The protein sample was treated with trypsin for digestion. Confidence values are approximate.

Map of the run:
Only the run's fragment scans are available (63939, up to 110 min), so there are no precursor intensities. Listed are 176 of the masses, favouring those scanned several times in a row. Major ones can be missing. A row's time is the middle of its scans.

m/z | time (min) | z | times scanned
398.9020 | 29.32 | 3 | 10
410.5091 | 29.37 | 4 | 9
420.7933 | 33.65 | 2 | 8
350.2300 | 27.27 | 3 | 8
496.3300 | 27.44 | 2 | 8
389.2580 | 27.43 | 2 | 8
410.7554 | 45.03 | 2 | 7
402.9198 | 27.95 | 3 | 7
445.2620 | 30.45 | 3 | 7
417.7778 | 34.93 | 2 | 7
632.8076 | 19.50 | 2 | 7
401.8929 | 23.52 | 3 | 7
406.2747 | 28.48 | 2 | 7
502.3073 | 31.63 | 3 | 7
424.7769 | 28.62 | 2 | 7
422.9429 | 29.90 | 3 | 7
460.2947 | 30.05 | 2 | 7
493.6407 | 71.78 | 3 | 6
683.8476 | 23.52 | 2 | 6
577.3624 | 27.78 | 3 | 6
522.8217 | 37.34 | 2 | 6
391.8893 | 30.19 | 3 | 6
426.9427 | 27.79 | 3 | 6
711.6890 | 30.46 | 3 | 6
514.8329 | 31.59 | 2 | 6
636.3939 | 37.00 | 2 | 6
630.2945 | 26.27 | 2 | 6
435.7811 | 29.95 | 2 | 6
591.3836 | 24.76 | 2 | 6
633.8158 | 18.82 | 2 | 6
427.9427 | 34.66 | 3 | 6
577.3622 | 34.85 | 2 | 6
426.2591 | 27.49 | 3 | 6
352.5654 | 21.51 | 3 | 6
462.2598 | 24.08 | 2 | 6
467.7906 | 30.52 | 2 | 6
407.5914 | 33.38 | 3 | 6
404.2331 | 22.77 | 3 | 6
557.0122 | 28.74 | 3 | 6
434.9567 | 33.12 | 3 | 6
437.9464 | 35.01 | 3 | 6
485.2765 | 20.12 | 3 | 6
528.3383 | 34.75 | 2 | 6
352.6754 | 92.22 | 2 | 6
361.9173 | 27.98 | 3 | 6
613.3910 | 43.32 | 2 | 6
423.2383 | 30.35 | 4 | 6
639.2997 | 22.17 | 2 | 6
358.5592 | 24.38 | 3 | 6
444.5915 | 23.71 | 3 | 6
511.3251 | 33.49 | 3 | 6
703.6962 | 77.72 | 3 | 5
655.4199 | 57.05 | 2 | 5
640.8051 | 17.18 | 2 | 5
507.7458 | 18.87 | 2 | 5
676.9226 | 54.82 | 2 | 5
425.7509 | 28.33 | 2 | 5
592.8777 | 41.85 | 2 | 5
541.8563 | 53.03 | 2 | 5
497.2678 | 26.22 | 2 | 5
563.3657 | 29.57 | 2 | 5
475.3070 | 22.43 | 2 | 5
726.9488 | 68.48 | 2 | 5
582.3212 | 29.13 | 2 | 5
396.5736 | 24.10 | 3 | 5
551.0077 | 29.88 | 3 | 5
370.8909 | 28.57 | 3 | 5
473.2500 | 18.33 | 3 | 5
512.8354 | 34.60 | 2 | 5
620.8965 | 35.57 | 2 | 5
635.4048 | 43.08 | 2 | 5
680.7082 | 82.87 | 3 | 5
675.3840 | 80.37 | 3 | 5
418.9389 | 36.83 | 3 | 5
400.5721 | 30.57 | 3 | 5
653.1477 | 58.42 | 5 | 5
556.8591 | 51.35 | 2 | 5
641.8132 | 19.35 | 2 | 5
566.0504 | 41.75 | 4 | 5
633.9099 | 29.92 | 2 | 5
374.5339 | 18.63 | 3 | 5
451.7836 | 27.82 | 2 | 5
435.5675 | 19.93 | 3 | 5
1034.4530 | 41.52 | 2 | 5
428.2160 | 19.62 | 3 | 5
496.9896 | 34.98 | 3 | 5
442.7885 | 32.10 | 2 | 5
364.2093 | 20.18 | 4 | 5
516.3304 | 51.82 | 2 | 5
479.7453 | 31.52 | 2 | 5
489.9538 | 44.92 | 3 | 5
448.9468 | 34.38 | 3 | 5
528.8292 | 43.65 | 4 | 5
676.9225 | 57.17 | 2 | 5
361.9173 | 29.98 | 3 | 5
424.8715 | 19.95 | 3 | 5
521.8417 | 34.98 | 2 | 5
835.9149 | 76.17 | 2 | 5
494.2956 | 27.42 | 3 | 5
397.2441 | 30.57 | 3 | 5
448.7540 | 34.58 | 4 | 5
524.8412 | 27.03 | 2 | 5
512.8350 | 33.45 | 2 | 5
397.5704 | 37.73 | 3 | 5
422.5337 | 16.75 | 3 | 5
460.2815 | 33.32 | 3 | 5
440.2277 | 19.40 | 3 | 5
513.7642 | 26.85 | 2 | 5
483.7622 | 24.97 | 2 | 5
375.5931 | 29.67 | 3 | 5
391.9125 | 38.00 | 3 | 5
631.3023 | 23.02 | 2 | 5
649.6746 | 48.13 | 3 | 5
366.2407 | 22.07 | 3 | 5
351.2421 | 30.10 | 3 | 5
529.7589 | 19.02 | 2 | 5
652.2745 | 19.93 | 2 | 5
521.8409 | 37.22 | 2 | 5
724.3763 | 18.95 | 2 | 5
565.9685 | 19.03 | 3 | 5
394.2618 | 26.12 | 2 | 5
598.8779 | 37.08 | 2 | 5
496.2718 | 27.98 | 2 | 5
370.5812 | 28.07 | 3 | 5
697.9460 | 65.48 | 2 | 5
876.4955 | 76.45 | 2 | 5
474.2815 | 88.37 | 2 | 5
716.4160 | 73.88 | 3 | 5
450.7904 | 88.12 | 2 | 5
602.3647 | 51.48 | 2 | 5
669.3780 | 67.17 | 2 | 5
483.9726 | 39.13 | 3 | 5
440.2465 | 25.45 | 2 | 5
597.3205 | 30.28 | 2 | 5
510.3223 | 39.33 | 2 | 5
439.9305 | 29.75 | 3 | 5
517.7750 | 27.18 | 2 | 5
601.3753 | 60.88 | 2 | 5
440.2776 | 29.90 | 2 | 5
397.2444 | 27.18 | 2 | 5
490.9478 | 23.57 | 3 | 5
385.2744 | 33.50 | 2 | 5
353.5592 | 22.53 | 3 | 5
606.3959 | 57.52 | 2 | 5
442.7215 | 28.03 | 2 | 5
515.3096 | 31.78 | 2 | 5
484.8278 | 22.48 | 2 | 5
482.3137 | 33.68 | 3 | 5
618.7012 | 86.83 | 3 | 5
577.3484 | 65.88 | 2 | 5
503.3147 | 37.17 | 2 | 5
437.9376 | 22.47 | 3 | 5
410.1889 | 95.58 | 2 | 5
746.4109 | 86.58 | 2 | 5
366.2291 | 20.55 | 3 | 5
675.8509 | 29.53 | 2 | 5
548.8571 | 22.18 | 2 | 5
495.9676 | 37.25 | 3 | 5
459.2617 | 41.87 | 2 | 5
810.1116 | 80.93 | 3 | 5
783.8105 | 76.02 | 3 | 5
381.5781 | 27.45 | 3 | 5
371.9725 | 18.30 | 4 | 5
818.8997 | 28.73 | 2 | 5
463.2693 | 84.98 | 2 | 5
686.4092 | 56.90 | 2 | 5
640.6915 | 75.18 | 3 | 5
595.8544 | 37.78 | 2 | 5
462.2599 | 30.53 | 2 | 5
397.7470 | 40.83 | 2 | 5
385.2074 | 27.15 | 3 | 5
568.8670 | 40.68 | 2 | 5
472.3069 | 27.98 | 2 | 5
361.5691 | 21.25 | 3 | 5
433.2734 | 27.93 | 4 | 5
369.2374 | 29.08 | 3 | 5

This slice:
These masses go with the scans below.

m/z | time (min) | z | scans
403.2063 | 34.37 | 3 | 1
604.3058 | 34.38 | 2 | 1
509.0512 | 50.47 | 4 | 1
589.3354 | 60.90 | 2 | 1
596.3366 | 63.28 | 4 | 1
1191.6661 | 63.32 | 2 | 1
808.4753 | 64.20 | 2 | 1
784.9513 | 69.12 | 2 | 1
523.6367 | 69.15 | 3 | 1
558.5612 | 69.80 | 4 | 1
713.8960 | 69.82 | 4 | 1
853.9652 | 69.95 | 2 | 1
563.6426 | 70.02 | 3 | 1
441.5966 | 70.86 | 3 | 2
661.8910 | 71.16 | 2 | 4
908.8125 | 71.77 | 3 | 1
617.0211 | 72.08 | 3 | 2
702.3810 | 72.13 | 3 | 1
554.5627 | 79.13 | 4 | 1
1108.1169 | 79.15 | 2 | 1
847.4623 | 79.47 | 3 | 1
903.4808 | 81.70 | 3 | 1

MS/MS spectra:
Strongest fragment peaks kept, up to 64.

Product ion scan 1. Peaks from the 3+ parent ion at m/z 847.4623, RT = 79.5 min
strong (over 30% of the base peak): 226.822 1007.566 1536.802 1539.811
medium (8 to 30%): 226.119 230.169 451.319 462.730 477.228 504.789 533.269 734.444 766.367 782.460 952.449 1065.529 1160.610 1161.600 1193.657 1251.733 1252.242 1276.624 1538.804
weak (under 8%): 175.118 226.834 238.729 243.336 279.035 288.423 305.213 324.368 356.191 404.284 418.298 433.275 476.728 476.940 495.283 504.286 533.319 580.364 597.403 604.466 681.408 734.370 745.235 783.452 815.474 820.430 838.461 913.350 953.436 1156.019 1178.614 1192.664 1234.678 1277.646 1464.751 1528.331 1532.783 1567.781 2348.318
Top hit: [+304.2071]-QM[+15.9949]ADWLIQNIPQTTEK[+304.2071], 99%
Ions assigned:
451.319	y1
580.364	y2
681.408	y3
782.460	y4
1007.566	y6
504.286	y6^2
1234.678	y8
433.275	b1
766.367	b4
952.449	b5
1065.529	b6
1178.614	b7
495.283	y6-H2O^2
1160.610	b7-H2O
1161.600	b7-NH3
356.191	internal-IQN
305.213	whole tag

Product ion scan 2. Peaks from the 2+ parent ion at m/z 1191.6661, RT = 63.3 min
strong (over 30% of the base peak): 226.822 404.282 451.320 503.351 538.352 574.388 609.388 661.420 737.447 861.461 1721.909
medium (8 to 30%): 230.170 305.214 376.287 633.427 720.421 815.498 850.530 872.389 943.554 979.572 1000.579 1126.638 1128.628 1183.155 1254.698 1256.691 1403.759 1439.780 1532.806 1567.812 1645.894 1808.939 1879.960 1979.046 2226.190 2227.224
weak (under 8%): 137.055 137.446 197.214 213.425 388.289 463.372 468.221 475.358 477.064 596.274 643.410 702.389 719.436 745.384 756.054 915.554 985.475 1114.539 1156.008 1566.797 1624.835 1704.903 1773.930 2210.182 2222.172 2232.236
Top hit: [+304.2071]-VVASPGQGQQFEIQASK[+304.2071], 99%
Ions assigned:
451.320	y1
538.352	y2
609.388	y3
737.447	y4
850.530	y5
979.572	y6
1126.638	y7
1254.698	y8
1439.780	y10
1721.909	y13
861.461	y13^2
1808.939	y14
1879.960	y15
1979.046	y16
404.282	b1
503.351	b2
574.388	b3
661.420	b4
815.498	b6
943.554	b7
1000.579	b8
1128.628	b9
1256.691	b10
1403.759	b11
1532.806	b12
1645.894	b13
1773.930	b14
719.436	y4-H2O
720.421	y4-NH3
1704.903	y13-NH3
643.410	b4-H2O
376.287	a1
475.358	a2
633.427	a4
915.554	a7
1183.155	precursor-NH3^2
468.221	internal-PGQGQ
596.274	internal-PGQGQQ
305.214	whole tag

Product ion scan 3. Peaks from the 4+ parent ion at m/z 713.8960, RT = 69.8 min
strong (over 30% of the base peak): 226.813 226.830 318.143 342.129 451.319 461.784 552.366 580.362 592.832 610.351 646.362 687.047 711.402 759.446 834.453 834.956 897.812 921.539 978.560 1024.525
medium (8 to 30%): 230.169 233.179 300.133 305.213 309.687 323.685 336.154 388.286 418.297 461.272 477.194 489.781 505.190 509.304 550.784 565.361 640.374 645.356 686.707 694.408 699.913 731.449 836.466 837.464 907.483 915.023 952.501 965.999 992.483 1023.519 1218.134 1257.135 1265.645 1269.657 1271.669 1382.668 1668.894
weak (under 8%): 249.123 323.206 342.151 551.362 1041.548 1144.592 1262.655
Top hit: [+304.2071]-LFETNDPK[+304.2071]DFDSIK[+304.2071]DR, 90%
Ions assigned:
461.784	y5^2
592.832	y7^2
915.023	y10^2
610.351	y10^3
686.707	y12^3
1144.592	y14^2
1218.134	y15^2
418.297	b1
565.361	b2
694.408	b3
1024.525	b6
1668.894	b9
834.956	b9^2
965.999	b11^2
907.483	internal-PK[+304.2071]DFD
305.213	whole tag
687.047	y12^3 13C
Probable second peptide in the scan: [+304.2071]-GFHIPEDYYYTK[+304.2071] (3+), giving y1 451.319, b2 509.304, y2 552.366, b3 646.362, b4 759.446, y5 1041.548, y8 1382.668

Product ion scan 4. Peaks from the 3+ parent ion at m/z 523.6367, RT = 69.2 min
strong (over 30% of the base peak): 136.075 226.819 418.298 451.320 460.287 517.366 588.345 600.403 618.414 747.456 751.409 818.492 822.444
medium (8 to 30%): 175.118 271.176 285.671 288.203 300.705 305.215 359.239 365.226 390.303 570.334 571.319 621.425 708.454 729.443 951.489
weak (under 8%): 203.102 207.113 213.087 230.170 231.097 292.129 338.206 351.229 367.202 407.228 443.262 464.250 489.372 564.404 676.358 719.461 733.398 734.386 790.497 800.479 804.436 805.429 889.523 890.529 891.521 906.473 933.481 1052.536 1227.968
Top hit: [+304.2071]-LVTEAYQTAIR, 90%; [+304.2071]-IVTEAYQTALR, 5%
Ions assigned (first sequence):
175.118	y1
288.203	y2
359.239	y3
460.287	y4
588.345	y5
751.409	y6
822.444	y7
951.489	y8
1052.536	y9
418.298	b1
517.366	b2
618.414	b3
747.456	b4
818.492	b5
271.176	y2-NH3
443.262	y4-NH3
570.334	y5-H2O
571.319	y5-NH3
285.671	y5-H2O^2
733.398	y6-H2O
734.386	y6-NH3
367.202	y6-H2O^2
804.436	y7-H2O
933.481	y8-H2O
600.403	b3-H2O
729.443	b4-H2O
800.479	b5-H2O
390.303	a1
489.372	a2
719.461	a4
790.497	a5
203.102	internal-TE-CO
213.087	internal-TE-H2O
231.097	internal-TE
292.129	internal-YQ
136.075	imm. Y
305.215	whole tag

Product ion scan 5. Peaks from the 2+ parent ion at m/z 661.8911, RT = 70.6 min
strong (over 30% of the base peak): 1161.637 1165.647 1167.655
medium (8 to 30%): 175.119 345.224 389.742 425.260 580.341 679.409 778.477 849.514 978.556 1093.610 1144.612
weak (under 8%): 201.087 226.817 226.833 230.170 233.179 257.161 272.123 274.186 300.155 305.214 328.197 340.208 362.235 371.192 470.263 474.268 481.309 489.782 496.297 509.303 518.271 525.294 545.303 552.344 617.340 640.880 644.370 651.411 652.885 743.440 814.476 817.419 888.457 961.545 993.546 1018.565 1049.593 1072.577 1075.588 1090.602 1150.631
Top hit: [+304.2071]-GFAVVAEAVR, 99%
Ions assigned:
175.119	y1
274.186	y2
345.224	y3
474.268	y4
545.303	y5
644.370	y6
743.440	y7
814.476	y8
961.545	y9
362.235	b1
509.303	b2
580.341	b3
679.409	b4
778.477	b5
849.514	b6
978.556	b7
1049.593	b8
257.161	y2-NH3
328.197	y3-NH3
481.309	a2
552.344	a3
651.411	a4
652.885	precursor-H2O^2
272.123	internal-AEA
300.155	internal-VAE
371.192	internal-VAEA
305.214	whole tag

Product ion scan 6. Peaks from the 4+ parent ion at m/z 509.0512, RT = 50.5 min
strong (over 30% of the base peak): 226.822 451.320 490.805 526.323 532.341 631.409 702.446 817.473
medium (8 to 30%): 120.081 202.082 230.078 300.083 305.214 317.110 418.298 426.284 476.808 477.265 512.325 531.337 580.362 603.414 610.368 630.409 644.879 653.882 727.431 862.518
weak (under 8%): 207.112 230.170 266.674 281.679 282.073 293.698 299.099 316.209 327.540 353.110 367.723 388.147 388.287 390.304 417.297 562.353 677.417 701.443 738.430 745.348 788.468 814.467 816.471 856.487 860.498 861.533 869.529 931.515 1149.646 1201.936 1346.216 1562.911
Top hit: [+304.2071]-K[+304.2071]NEAPASFEK[+304.2071], 99%
Ions assigned:
451.320	y1
580.362	y2
727.431	y3
814.467	y4
426.284	b2^2
490.805	b3^2
526.323	b4^2
610.368	b6^2
653.882	b7^2
562.353	y2-H2O
281.679	y2-H2O^2
644.879	b7-H2O^2
120.081	imm. F
305.214	whole tag

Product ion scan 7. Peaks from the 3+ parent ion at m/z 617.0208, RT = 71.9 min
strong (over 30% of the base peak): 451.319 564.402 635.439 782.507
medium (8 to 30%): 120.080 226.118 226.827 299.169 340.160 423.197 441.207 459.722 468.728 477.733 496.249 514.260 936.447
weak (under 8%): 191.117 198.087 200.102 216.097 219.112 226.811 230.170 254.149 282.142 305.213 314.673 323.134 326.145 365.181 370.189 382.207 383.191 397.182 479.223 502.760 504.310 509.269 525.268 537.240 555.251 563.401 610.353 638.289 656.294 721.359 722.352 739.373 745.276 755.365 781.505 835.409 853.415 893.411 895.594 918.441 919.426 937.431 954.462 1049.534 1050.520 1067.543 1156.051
Top hit: QAVTNPQNTLFAIK[+304.2071], 99%
Ions assigned:
451.319	y1
564.402	y2
635.439	y3
782.507	y4
895.594	y5
200.102	b2
299.169	b3
514.260	b5
739.373	b7
853.415	b8
954.462	b9
1067.543	b10
282.142	b3-NH3
382.207	b4-H2O
383.191	b4-NH3
496.249	b5-H2O
721.359	b7-H2O
722.352	b7-NH3
835.409	b8-H2O
936.447	b9-H2O
937.431	b9-NH3
1049.534	b10-H2O
1050.520	b10-NH3
191.117	internal-FA-CO
198.087	internal-TN-H2O
216.097	internal-TN
219.112	internal-FA
226.118	internal-PQ
340.160	internal-NPQ
441.207	internal-TNPQ
120.080	imm. F
305.213	whole tag

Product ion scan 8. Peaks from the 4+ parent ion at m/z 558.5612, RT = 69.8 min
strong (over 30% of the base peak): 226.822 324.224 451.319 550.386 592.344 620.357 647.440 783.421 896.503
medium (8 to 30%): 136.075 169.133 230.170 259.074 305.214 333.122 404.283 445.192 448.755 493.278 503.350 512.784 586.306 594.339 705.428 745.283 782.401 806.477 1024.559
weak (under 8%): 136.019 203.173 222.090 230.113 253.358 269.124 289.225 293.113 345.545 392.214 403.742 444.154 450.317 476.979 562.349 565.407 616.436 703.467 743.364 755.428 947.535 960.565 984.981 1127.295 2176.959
Top hit: [+304.2071]-VTDYLQM[+15.9949]GQEVPVK[+304.2071], 99%
Ions assigned:
451.319	y1
550.386	y2
647.440	y3
324.224	y3^2
404.283	b1
620.357	b3
783.421	b4
896.503	b5
1024.559	b6
755.428	a4
333.122	internal-QM[+15.9949]G
136.075	imm. Y
305.214	whole tag

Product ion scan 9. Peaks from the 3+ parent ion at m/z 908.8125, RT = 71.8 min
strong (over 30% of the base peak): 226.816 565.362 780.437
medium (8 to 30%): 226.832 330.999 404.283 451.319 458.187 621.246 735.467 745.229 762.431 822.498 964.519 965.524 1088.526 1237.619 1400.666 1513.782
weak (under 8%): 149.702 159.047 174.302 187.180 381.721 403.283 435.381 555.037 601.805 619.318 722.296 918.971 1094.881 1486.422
Top hit: [+304.2071]-VSSTTPSSGEYLLEM[+15.9949]SGINK[+304.2071], 99%
Ions assigned:
451.319	y1
565.362	y2
735.467	y4
822.498	y5
404.283	b1
780.437	b5
964.519	b7
1237.619	b10
1400.666	b11
1513.782	b12
762.431	b5-H2O
458.187	internal-PSSGE
621.246	internal-PSSGEY
965.524	b7 13C

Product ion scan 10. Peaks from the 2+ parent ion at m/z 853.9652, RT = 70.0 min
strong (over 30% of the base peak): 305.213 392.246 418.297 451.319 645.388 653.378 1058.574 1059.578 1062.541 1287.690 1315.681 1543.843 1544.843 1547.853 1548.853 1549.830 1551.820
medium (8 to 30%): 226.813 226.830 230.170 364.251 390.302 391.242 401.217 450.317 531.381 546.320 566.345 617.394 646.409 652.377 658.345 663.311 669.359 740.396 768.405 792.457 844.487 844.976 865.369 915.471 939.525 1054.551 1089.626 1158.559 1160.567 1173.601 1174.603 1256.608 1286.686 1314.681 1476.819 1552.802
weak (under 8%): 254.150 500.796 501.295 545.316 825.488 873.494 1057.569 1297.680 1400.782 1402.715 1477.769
Top hit: [+304.2071]-SPGVFFDSDK[+304.2071], 99%
Ions assigned:
451.319	y1
566.345	y2
653.378	y3
768.405	y4
915.471	y5
1062.541	y6
1315.681	y9
658.345	y9^2
392.246	b1
546.320	b3
645.388	b4
792.457	b5
939.525	b6
1054.551	b7
1256.608	b9
1297.680	y9-H2O
364.251	a1
617.394	a4
254.150	internal-PGV
401.217	internal-PGVF
663.311	internal-PGVFFD
305.213	whole tag

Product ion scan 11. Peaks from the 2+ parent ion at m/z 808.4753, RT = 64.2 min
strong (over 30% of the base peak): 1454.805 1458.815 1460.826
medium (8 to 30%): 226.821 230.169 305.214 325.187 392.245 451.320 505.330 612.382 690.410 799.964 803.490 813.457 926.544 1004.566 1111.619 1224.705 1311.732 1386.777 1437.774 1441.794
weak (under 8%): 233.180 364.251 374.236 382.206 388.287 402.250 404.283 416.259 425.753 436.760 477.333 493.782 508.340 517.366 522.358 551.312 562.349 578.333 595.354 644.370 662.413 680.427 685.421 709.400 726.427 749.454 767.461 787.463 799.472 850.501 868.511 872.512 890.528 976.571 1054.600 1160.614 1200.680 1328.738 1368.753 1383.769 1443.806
Top hit: [+304.2071]-SIGQLSNPVQIR, 99%
Ions assigned:
416.259	y3
612.382	y5
726.427	y6
813.457	y7
926.544	y8
1054.600	y9
1111.619	y10
1224.705	y11
392.245	b1
505.330	b2
562.349	b3
690.410	b4
803.490	b5
890.528	b6
1004.566	b7
1200.680	b9
1328.738	b10
595.354	y5-NH3
709.400	y6-NH3
872.512	b6-H2O
1311.732	b10-NH3
364.251	a1
477.333	a2
662.413	a4
976.571	a7
799.472	precursor-H2O^2
799.964	precursor-NH3^2
325.187	internal-PVQ
305.214	whole tag

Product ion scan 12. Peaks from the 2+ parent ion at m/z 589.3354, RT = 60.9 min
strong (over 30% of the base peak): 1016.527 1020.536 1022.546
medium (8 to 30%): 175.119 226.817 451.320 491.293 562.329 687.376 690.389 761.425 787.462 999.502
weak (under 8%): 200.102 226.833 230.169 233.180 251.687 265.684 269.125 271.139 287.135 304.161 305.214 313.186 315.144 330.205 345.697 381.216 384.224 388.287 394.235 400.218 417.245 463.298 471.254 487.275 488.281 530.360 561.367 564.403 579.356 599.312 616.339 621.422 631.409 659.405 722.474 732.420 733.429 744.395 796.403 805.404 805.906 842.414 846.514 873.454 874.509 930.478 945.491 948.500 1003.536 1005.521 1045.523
Top hit: [+304.2071]-WAQALER, 99%
Ions assigned:
175.119	y1
304.161	y2
417.245	y3
488.281	y4
616.339	y5
687.376	y6
491.293	b1
562.329	b2
690.389	b3
761.425	b4
874.509	b5
287.135	y2-NH3
400.218	y3-NH3
471.254	y4-NH3
599.312	y5-NH3
744.395	b4-NH3
463.298	a1
733.429	a4
846.514	a5
271.139	internal-AQA
313.186	internal-QAL
384.224	internal-AQAL
305.214	whole tag

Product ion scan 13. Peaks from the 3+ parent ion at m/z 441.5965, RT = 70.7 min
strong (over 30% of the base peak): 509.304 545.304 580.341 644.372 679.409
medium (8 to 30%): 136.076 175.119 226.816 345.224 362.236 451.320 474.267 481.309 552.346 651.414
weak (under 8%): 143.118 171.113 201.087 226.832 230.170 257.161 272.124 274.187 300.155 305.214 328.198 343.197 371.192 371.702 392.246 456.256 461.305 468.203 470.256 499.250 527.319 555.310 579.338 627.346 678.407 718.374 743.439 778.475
The same neutral mass as scan 5, at another charge and at about the same time. Shared peaks include scan 5's b5, y1, y2, y3, y4, y5, y6 and y7.
Top hit: [+304.2071]-GFAVVAEAVR, 99%
Ions assigned:
175.119	y1
274.187	y2
345.224	y3
474.267	y4
545.304	y5
644.372	y6
743.439	y7
362.236	b1
509.304	b2
580.341	b3
679.409	b4
778.475	b5
257.161	y2-NH3
328.198	y3-NH3
456.256	y4-H2O
627.346	y6-NH3
481.309	a2
552.346	a3
651.414	a4
143.118	internal-AV-CO
171.113	internal-AV
201.087	internal-AE
272.124	internal-AEA
300.155	internal-VAE
371.192	internal-VAEA
305.214	whole tag

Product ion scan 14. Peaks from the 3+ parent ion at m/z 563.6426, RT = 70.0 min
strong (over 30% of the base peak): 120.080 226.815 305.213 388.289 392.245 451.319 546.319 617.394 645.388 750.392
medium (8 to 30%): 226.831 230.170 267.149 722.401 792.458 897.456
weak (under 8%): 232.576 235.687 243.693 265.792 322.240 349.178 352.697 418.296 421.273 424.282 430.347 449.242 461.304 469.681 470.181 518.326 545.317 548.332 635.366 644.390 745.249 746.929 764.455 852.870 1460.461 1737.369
Compared with scan 10, the neutral mass is about 18.01 Da lighter. Shared peaks include that scan's b1, b3, b4, b5 and y1. Shifted by that mass: scan 10's y2 to 548.332, y3 to 635.366, y4 to 750.392, y5 to 897.456.
Top hit: [+304.2071]-SPGVFFDSD[-18.0106]K[+304.2071], 85%
Ions assigned:
451.319	y1
548.332	y2
635.366	y3
750.392	y4
897.456	y5
392.245	b1
546.319	b3
645.388	b4
792.458	b5
461.304	a2
518.326	a3
617.394	a4
120.080	imm. F
305.213	whole tag

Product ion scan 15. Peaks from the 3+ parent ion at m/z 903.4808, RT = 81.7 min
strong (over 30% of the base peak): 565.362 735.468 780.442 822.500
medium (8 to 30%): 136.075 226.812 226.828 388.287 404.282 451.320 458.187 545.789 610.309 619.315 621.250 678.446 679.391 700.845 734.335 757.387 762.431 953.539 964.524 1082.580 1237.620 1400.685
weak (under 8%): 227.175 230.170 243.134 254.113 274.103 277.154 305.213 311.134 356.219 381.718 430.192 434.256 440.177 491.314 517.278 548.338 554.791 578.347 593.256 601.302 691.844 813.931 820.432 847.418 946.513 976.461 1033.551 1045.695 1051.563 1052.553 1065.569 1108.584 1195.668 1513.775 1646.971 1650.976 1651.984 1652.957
Relative to scan 9, this peptide measures about 16.00 Da lighter. Recurring here: scan 9's b7, b10, b11, b12, y1, y2, y4 and y5.
Top hit: [+304.2071]-VSSTTPSSGEYLLEMSGINK[+304.2071], 99%
Ions assigned:
451.320	y1
565.362	y2
678.446	y3
735.468	y4
822.500	y5
953.539	y6
1082.580	y7
1195.668	y8
404.282	b1
491.314	b2
578.347	b3
679.391	b4
780.442	b5
964.524	b7
1051.563	b8
1108.584	b9
1237.620	b10
1400.685	b11
1513.775	b12
548.338	y2-NH3
820.432	y12-H2O^2
762.431	b5-H2O
946.513	b7-H2O
1033.551	b8-H2O
227.175	internal-LL
243.134	internal-LE
274.103	internal-SGE
277.154	internal-YL
356.219	internal-LLE
458.187	internal-PSSGE
621.250	internal-PSSGEY
136.075	imm. Y
305.213	whole tag

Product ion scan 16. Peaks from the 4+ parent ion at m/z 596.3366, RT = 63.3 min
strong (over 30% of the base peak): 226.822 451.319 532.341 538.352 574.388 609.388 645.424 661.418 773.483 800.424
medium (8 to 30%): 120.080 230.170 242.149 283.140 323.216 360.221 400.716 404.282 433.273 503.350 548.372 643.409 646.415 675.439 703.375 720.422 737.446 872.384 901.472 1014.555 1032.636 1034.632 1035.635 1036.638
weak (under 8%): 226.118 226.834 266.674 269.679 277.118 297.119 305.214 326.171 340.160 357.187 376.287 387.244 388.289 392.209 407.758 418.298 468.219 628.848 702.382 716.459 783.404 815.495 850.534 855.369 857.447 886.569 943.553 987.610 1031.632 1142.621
Same neutral mass as scan 2, at another charge and at about the same time. The peaks in common include that scan's b4, b6, b7, y1, y2, y3, y4 and y5.
Top hit: [+304.2071]-VVASPGQGQQFEIQASK[+304.2071], 99%
Ions assigned:
451.319	y1
538.352	y2
269.679	y2^2
609.388	y3
737.446	y4
850.534	y5
404.282	b1
503.350	b2
574.388	b3
661.418	b4
815.495	b6
943.553	b7
720.422	y4-NH3
360.221	y4-H2O^2
643.409	b4-H2O
376.287	a1
283.140	internal-PGQ
340.160	internal-PGQG
468.219	internal-PGQGQ
120.080	imm. F
305.214	whole tag
Probable second peptide in the scan: [+304.2071]-GAVIQLTPQTEAVR (3+), giving b2 433.273, b3 532.341, b4 645.424, y6 703.375, b5 773.483, y7 800.424, b6 886.569, y8 901.472, b7 987.610, y9 1014.555, y10 1142.621

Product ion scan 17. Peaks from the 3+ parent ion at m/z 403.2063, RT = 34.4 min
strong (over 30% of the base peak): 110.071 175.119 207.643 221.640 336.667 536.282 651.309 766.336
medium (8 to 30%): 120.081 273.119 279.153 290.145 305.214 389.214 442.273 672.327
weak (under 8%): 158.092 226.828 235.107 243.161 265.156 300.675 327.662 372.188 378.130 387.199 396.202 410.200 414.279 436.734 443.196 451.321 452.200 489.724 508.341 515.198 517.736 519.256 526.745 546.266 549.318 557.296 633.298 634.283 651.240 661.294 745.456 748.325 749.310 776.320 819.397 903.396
Top hit: [+304.2071]-HDDFVDR, 99%
Ions assigned:
175.119	y1
290.145	y2
389.214	y3
536.282	y4
651.309	y5
766.336	y6
442.273	b1
221.640	b1^2
557.296	b2
279.153	b2^2
672.327	b3
336.667	b3^2
819.397	b4
410.200	b4^2
158.092	y1-NH3
273.119	y2-NH3
372.188	y3-NH3
519.256	y4-NH3
633.298	y5-H2O
634.283	y5-NH3
748.325	y6-H2O
749.310	y6-NH3
327.662	b3-H2O^2
414.279	a1
378.130	internal-DDF
110.071	imm. H
120.081	imm. F
305.214	whole tag

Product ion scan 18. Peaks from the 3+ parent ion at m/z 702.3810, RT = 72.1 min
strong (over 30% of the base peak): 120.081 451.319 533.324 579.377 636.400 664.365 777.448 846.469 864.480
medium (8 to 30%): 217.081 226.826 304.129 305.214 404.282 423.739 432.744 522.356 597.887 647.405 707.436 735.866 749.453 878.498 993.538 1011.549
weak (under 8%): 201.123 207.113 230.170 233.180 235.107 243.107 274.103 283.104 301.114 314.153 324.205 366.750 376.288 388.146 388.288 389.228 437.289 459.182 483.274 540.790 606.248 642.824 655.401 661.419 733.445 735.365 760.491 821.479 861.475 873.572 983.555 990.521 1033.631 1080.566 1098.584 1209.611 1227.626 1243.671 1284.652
Top hit: [+304.2071]-VEMISFSEGNAGGAK[+304.2071], 45%; [+304.2071]-VEMLSFSEGNAGGAK[+304.2071], 45%
Ions assigned (first sequence):
451.319	y1
522.356	y2
579.377	y3
636.400	y4
707.436	y5
821.479	y6
878.498	y7
404.282	b1
533.324	b2
664.365	b3
777.448	b4
864.480	b5
1011.549	b6
1098.584	b7
1227.626	b8
1284.652	b9
861.475	y7-NH3
990.521	y8-NH3
846.469	b5-H2O
993.538	b6-H2O
1080.566	b7-H2O
1209.611	b8-H2O
376.288	a1
749.453	a4
983.555	a6
201.123	internal-IS
207.113	internal-SF-CO
217.081	internal-SE
235.107	internal-SF
243.107	internal-GNA
274.103	internal-SEG
283.104	internal-EGN-H2O
301.114	internal-EGN
388.146	internal-SEGN
120.081	imm. F
305.214	whole tag

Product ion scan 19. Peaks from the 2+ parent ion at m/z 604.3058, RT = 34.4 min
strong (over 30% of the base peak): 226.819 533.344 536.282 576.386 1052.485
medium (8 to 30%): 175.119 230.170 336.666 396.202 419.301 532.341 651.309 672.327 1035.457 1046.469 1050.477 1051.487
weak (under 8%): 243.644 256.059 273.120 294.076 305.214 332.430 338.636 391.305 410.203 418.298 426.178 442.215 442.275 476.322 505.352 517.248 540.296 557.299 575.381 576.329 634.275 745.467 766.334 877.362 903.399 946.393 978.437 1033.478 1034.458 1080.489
The same neutral mass as scan 17, at another charge and at about the same time. The peaks in common include scan 17's b1, b2, b3, b4^2, y1, y4, y5 and y6.
Top hit: [+304.2071]-HDDFVDR, 98%
Ions assigned:
175.119	y1
536.282	y4
651.309	y5
766.334	y6
442.275	b1
557.299	b2
672.327	b3
410.203	b4^2
517.248	b6^2
273.120	y2-NH3
305.214	whole tag

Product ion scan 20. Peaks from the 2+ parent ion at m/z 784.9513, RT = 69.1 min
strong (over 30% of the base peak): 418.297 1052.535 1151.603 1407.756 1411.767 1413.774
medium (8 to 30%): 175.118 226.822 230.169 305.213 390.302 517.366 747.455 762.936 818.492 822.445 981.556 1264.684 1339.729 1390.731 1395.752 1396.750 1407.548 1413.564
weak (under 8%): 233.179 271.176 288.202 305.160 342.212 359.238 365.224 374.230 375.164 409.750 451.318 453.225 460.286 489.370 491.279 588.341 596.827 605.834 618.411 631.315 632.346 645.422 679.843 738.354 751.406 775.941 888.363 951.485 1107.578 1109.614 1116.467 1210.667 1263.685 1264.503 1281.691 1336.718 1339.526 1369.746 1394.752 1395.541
The same neutral mass as scan 4, at another charge and at about the same time. The peaks in common include scan 4's y2, y3, y4, y5, y6, y7, y8 and y9.
Top hit: [+304.2071]-LVTEAYQTAIR, 90%; [+304.2071]-IVTEAYQTALR, 5%
Ions assigned (first sequence):
175.118	y1
288.202	y2
359.238	y3
460.286	y4
588.341	y5
751.406	y6
822.445	y7
951.485	y8
1052.535	y9
1151.603	y10
418.297	b1
517.366	b2
618.411	b3
747.455	b4
818.492	b5
981.556	b6
1109.614	b7
1210.667	b8
1281.691	b9
271.176	y2-NH3
342.212	y3-NH3
1263.685	b9-H2O
390.302	a1
489.370	a2
775.941	precursor-H2O^2
305.213	whole tag

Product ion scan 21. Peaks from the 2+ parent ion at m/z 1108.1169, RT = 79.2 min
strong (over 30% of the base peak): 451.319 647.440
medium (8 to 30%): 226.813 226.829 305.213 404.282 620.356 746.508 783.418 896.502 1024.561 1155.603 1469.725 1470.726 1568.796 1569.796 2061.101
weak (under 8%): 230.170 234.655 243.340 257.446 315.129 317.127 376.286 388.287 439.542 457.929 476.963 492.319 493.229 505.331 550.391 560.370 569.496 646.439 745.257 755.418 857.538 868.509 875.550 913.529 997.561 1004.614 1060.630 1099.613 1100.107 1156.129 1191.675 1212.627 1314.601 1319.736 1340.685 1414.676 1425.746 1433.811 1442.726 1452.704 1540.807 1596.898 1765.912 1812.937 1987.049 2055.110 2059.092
Compared with scan 8, this peptide measures about 16.00 Da lighter. Shared peaks include scan 8's b1, b3, b4, b5, b6, y1, y2 and y3.
Top hit: [+304.2071]-VTDYLQMGQEVPVK[+304.2071], 99%
Ions assigned:
451.319	y1
550.391	y2
647.440	y3
746.508	y4
875.550	y5
1060.630	y7
1191.675	y8
1319.736	y9
404.282	b1
505.331	b2
620.356	b3
783.418	b4
896.502	b5
1024.561	b6
1155.603	b7
1212.627	b8
1340.685	b9
1469.725	b10
1568.796	b11
857.538	y5-H2O
1452.704	b10-NH3
376.286	a1
868.509	a5
1540.807	a11
1099.613	precursor-NH3^2
315.129	internal-GQE
317.127	internal-QMG
493.229	internal-TDYL
305.213	whole tag
1100.107	precursor-NH3^2 13C
1470.726	b10 13C

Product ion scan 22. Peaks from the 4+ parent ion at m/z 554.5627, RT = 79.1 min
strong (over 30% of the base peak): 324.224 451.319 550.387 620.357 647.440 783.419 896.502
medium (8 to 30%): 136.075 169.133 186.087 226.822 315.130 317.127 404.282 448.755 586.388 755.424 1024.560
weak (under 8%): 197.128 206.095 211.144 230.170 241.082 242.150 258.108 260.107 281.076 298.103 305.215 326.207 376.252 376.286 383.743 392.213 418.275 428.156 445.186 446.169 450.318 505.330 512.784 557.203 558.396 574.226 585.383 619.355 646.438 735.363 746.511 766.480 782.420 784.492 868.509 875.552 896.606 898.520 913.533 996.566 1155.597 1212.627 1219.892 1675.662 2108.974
The same neutral mass as scan 21, in a different charge state and at about the same time. Shared peaks include scan 21's b6, b7, b8, y1, y2, y3, y4 and y5.
Top hit: [+304.2071]-VTDYLQMGQEVPVK[+304.2071], 99%
Ions assigned:
451.319	y1
550.387	y2
647.440	y3
324.224	y3^2
746.511	y4
875.552	y5
404.282	b1
505.330	b2
620.357	b3
783.419	b4
896.502	b5
1024.560	b6
1155.597	b7
1212.627	b8
376.286	a1
755.424	a4
868.509	a5
996.566	a6
169.133	internal-VP-CO
186.087	internal-GQ
197.128	internal-VP
242.150	internal-LQ
258.108	internal-QE
260.107	internal-QM
315.130	internal-GQE
317.127	internal-QMG
445.186	internal-QMGQ
446.169	internal-MGQE
136.075	imm. Y
305.215	whole tag

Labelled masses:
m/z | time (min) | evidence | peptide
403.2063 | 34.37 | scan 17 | [+304.2071]-HDDFVDR
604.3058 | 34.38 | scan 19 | [+304.2071]-HDDFVDR
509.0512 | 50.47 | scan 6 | [+304.2071]-K[+304.2071]NEAPASFEK[+304.2071]
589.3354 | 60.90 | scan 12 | [+304.2071]-WAQALER
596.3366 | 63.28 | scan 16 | [+304.2071]-VVASPGQGQQFEIQASK[+304.2071]
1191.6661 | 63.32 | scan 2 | [+304.2071]-VVASPGQGQQFEIQASK[+304.2071]
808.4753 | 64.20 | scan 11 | [+304.2071]-SIGQLSNPVQIR
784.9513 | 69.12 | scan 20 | [+304.2071]-LVTEAYQTAIR
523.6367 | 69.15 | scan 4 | [+304.2071]-LVTEAYQTAIR
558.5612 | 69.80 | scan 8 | [+304.2071]-VTDYLQM[+15.9949]GQEVPVK[+304.2071]
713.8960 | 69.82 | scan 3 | [+304.2071]-LFETNDPK[+304.2071]DFDSIK[+304.2071]DR
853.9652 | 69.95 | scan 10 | [+304.2071]-SPGVFFDSDK[+304.2071]
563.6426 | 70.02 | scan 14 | [+304.2071]-SPGVFFDSD[-18.0106]K[+304.2071]
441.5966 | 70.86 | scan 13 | [+304.2071]-GFAVVAEAVR
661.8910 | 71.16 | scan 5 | [+304.2071]-GFAVVAEAVR
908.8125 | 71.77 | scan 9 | [+304.2071]-VSSTTPSSGEYLLEM[+15.9949]SGINK[+304.2071]
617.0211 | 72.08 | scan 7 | QAVTNPQNTLFAIK[+304.2071]
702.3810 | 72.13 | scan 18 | [+304.2071]-VEMISFSEGNAGGAK[+304.2071] (I or L uncertain)
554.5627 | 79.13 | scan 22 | [+304.2071]-VTDYLQMGQEVPVK[+304.2071]
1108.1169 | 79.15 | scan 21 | [+304.2071]-VTDYLQMGQEVPVK[+304.2071]
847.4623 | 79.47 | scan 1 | [+304.2071]-QM[+15.9949]ADWLIQNIPQTTEK[+304.2071]
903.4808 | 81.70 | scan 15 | [+304.2071]-VSSTTPSSGEYLLEMSGINK[+304.2071]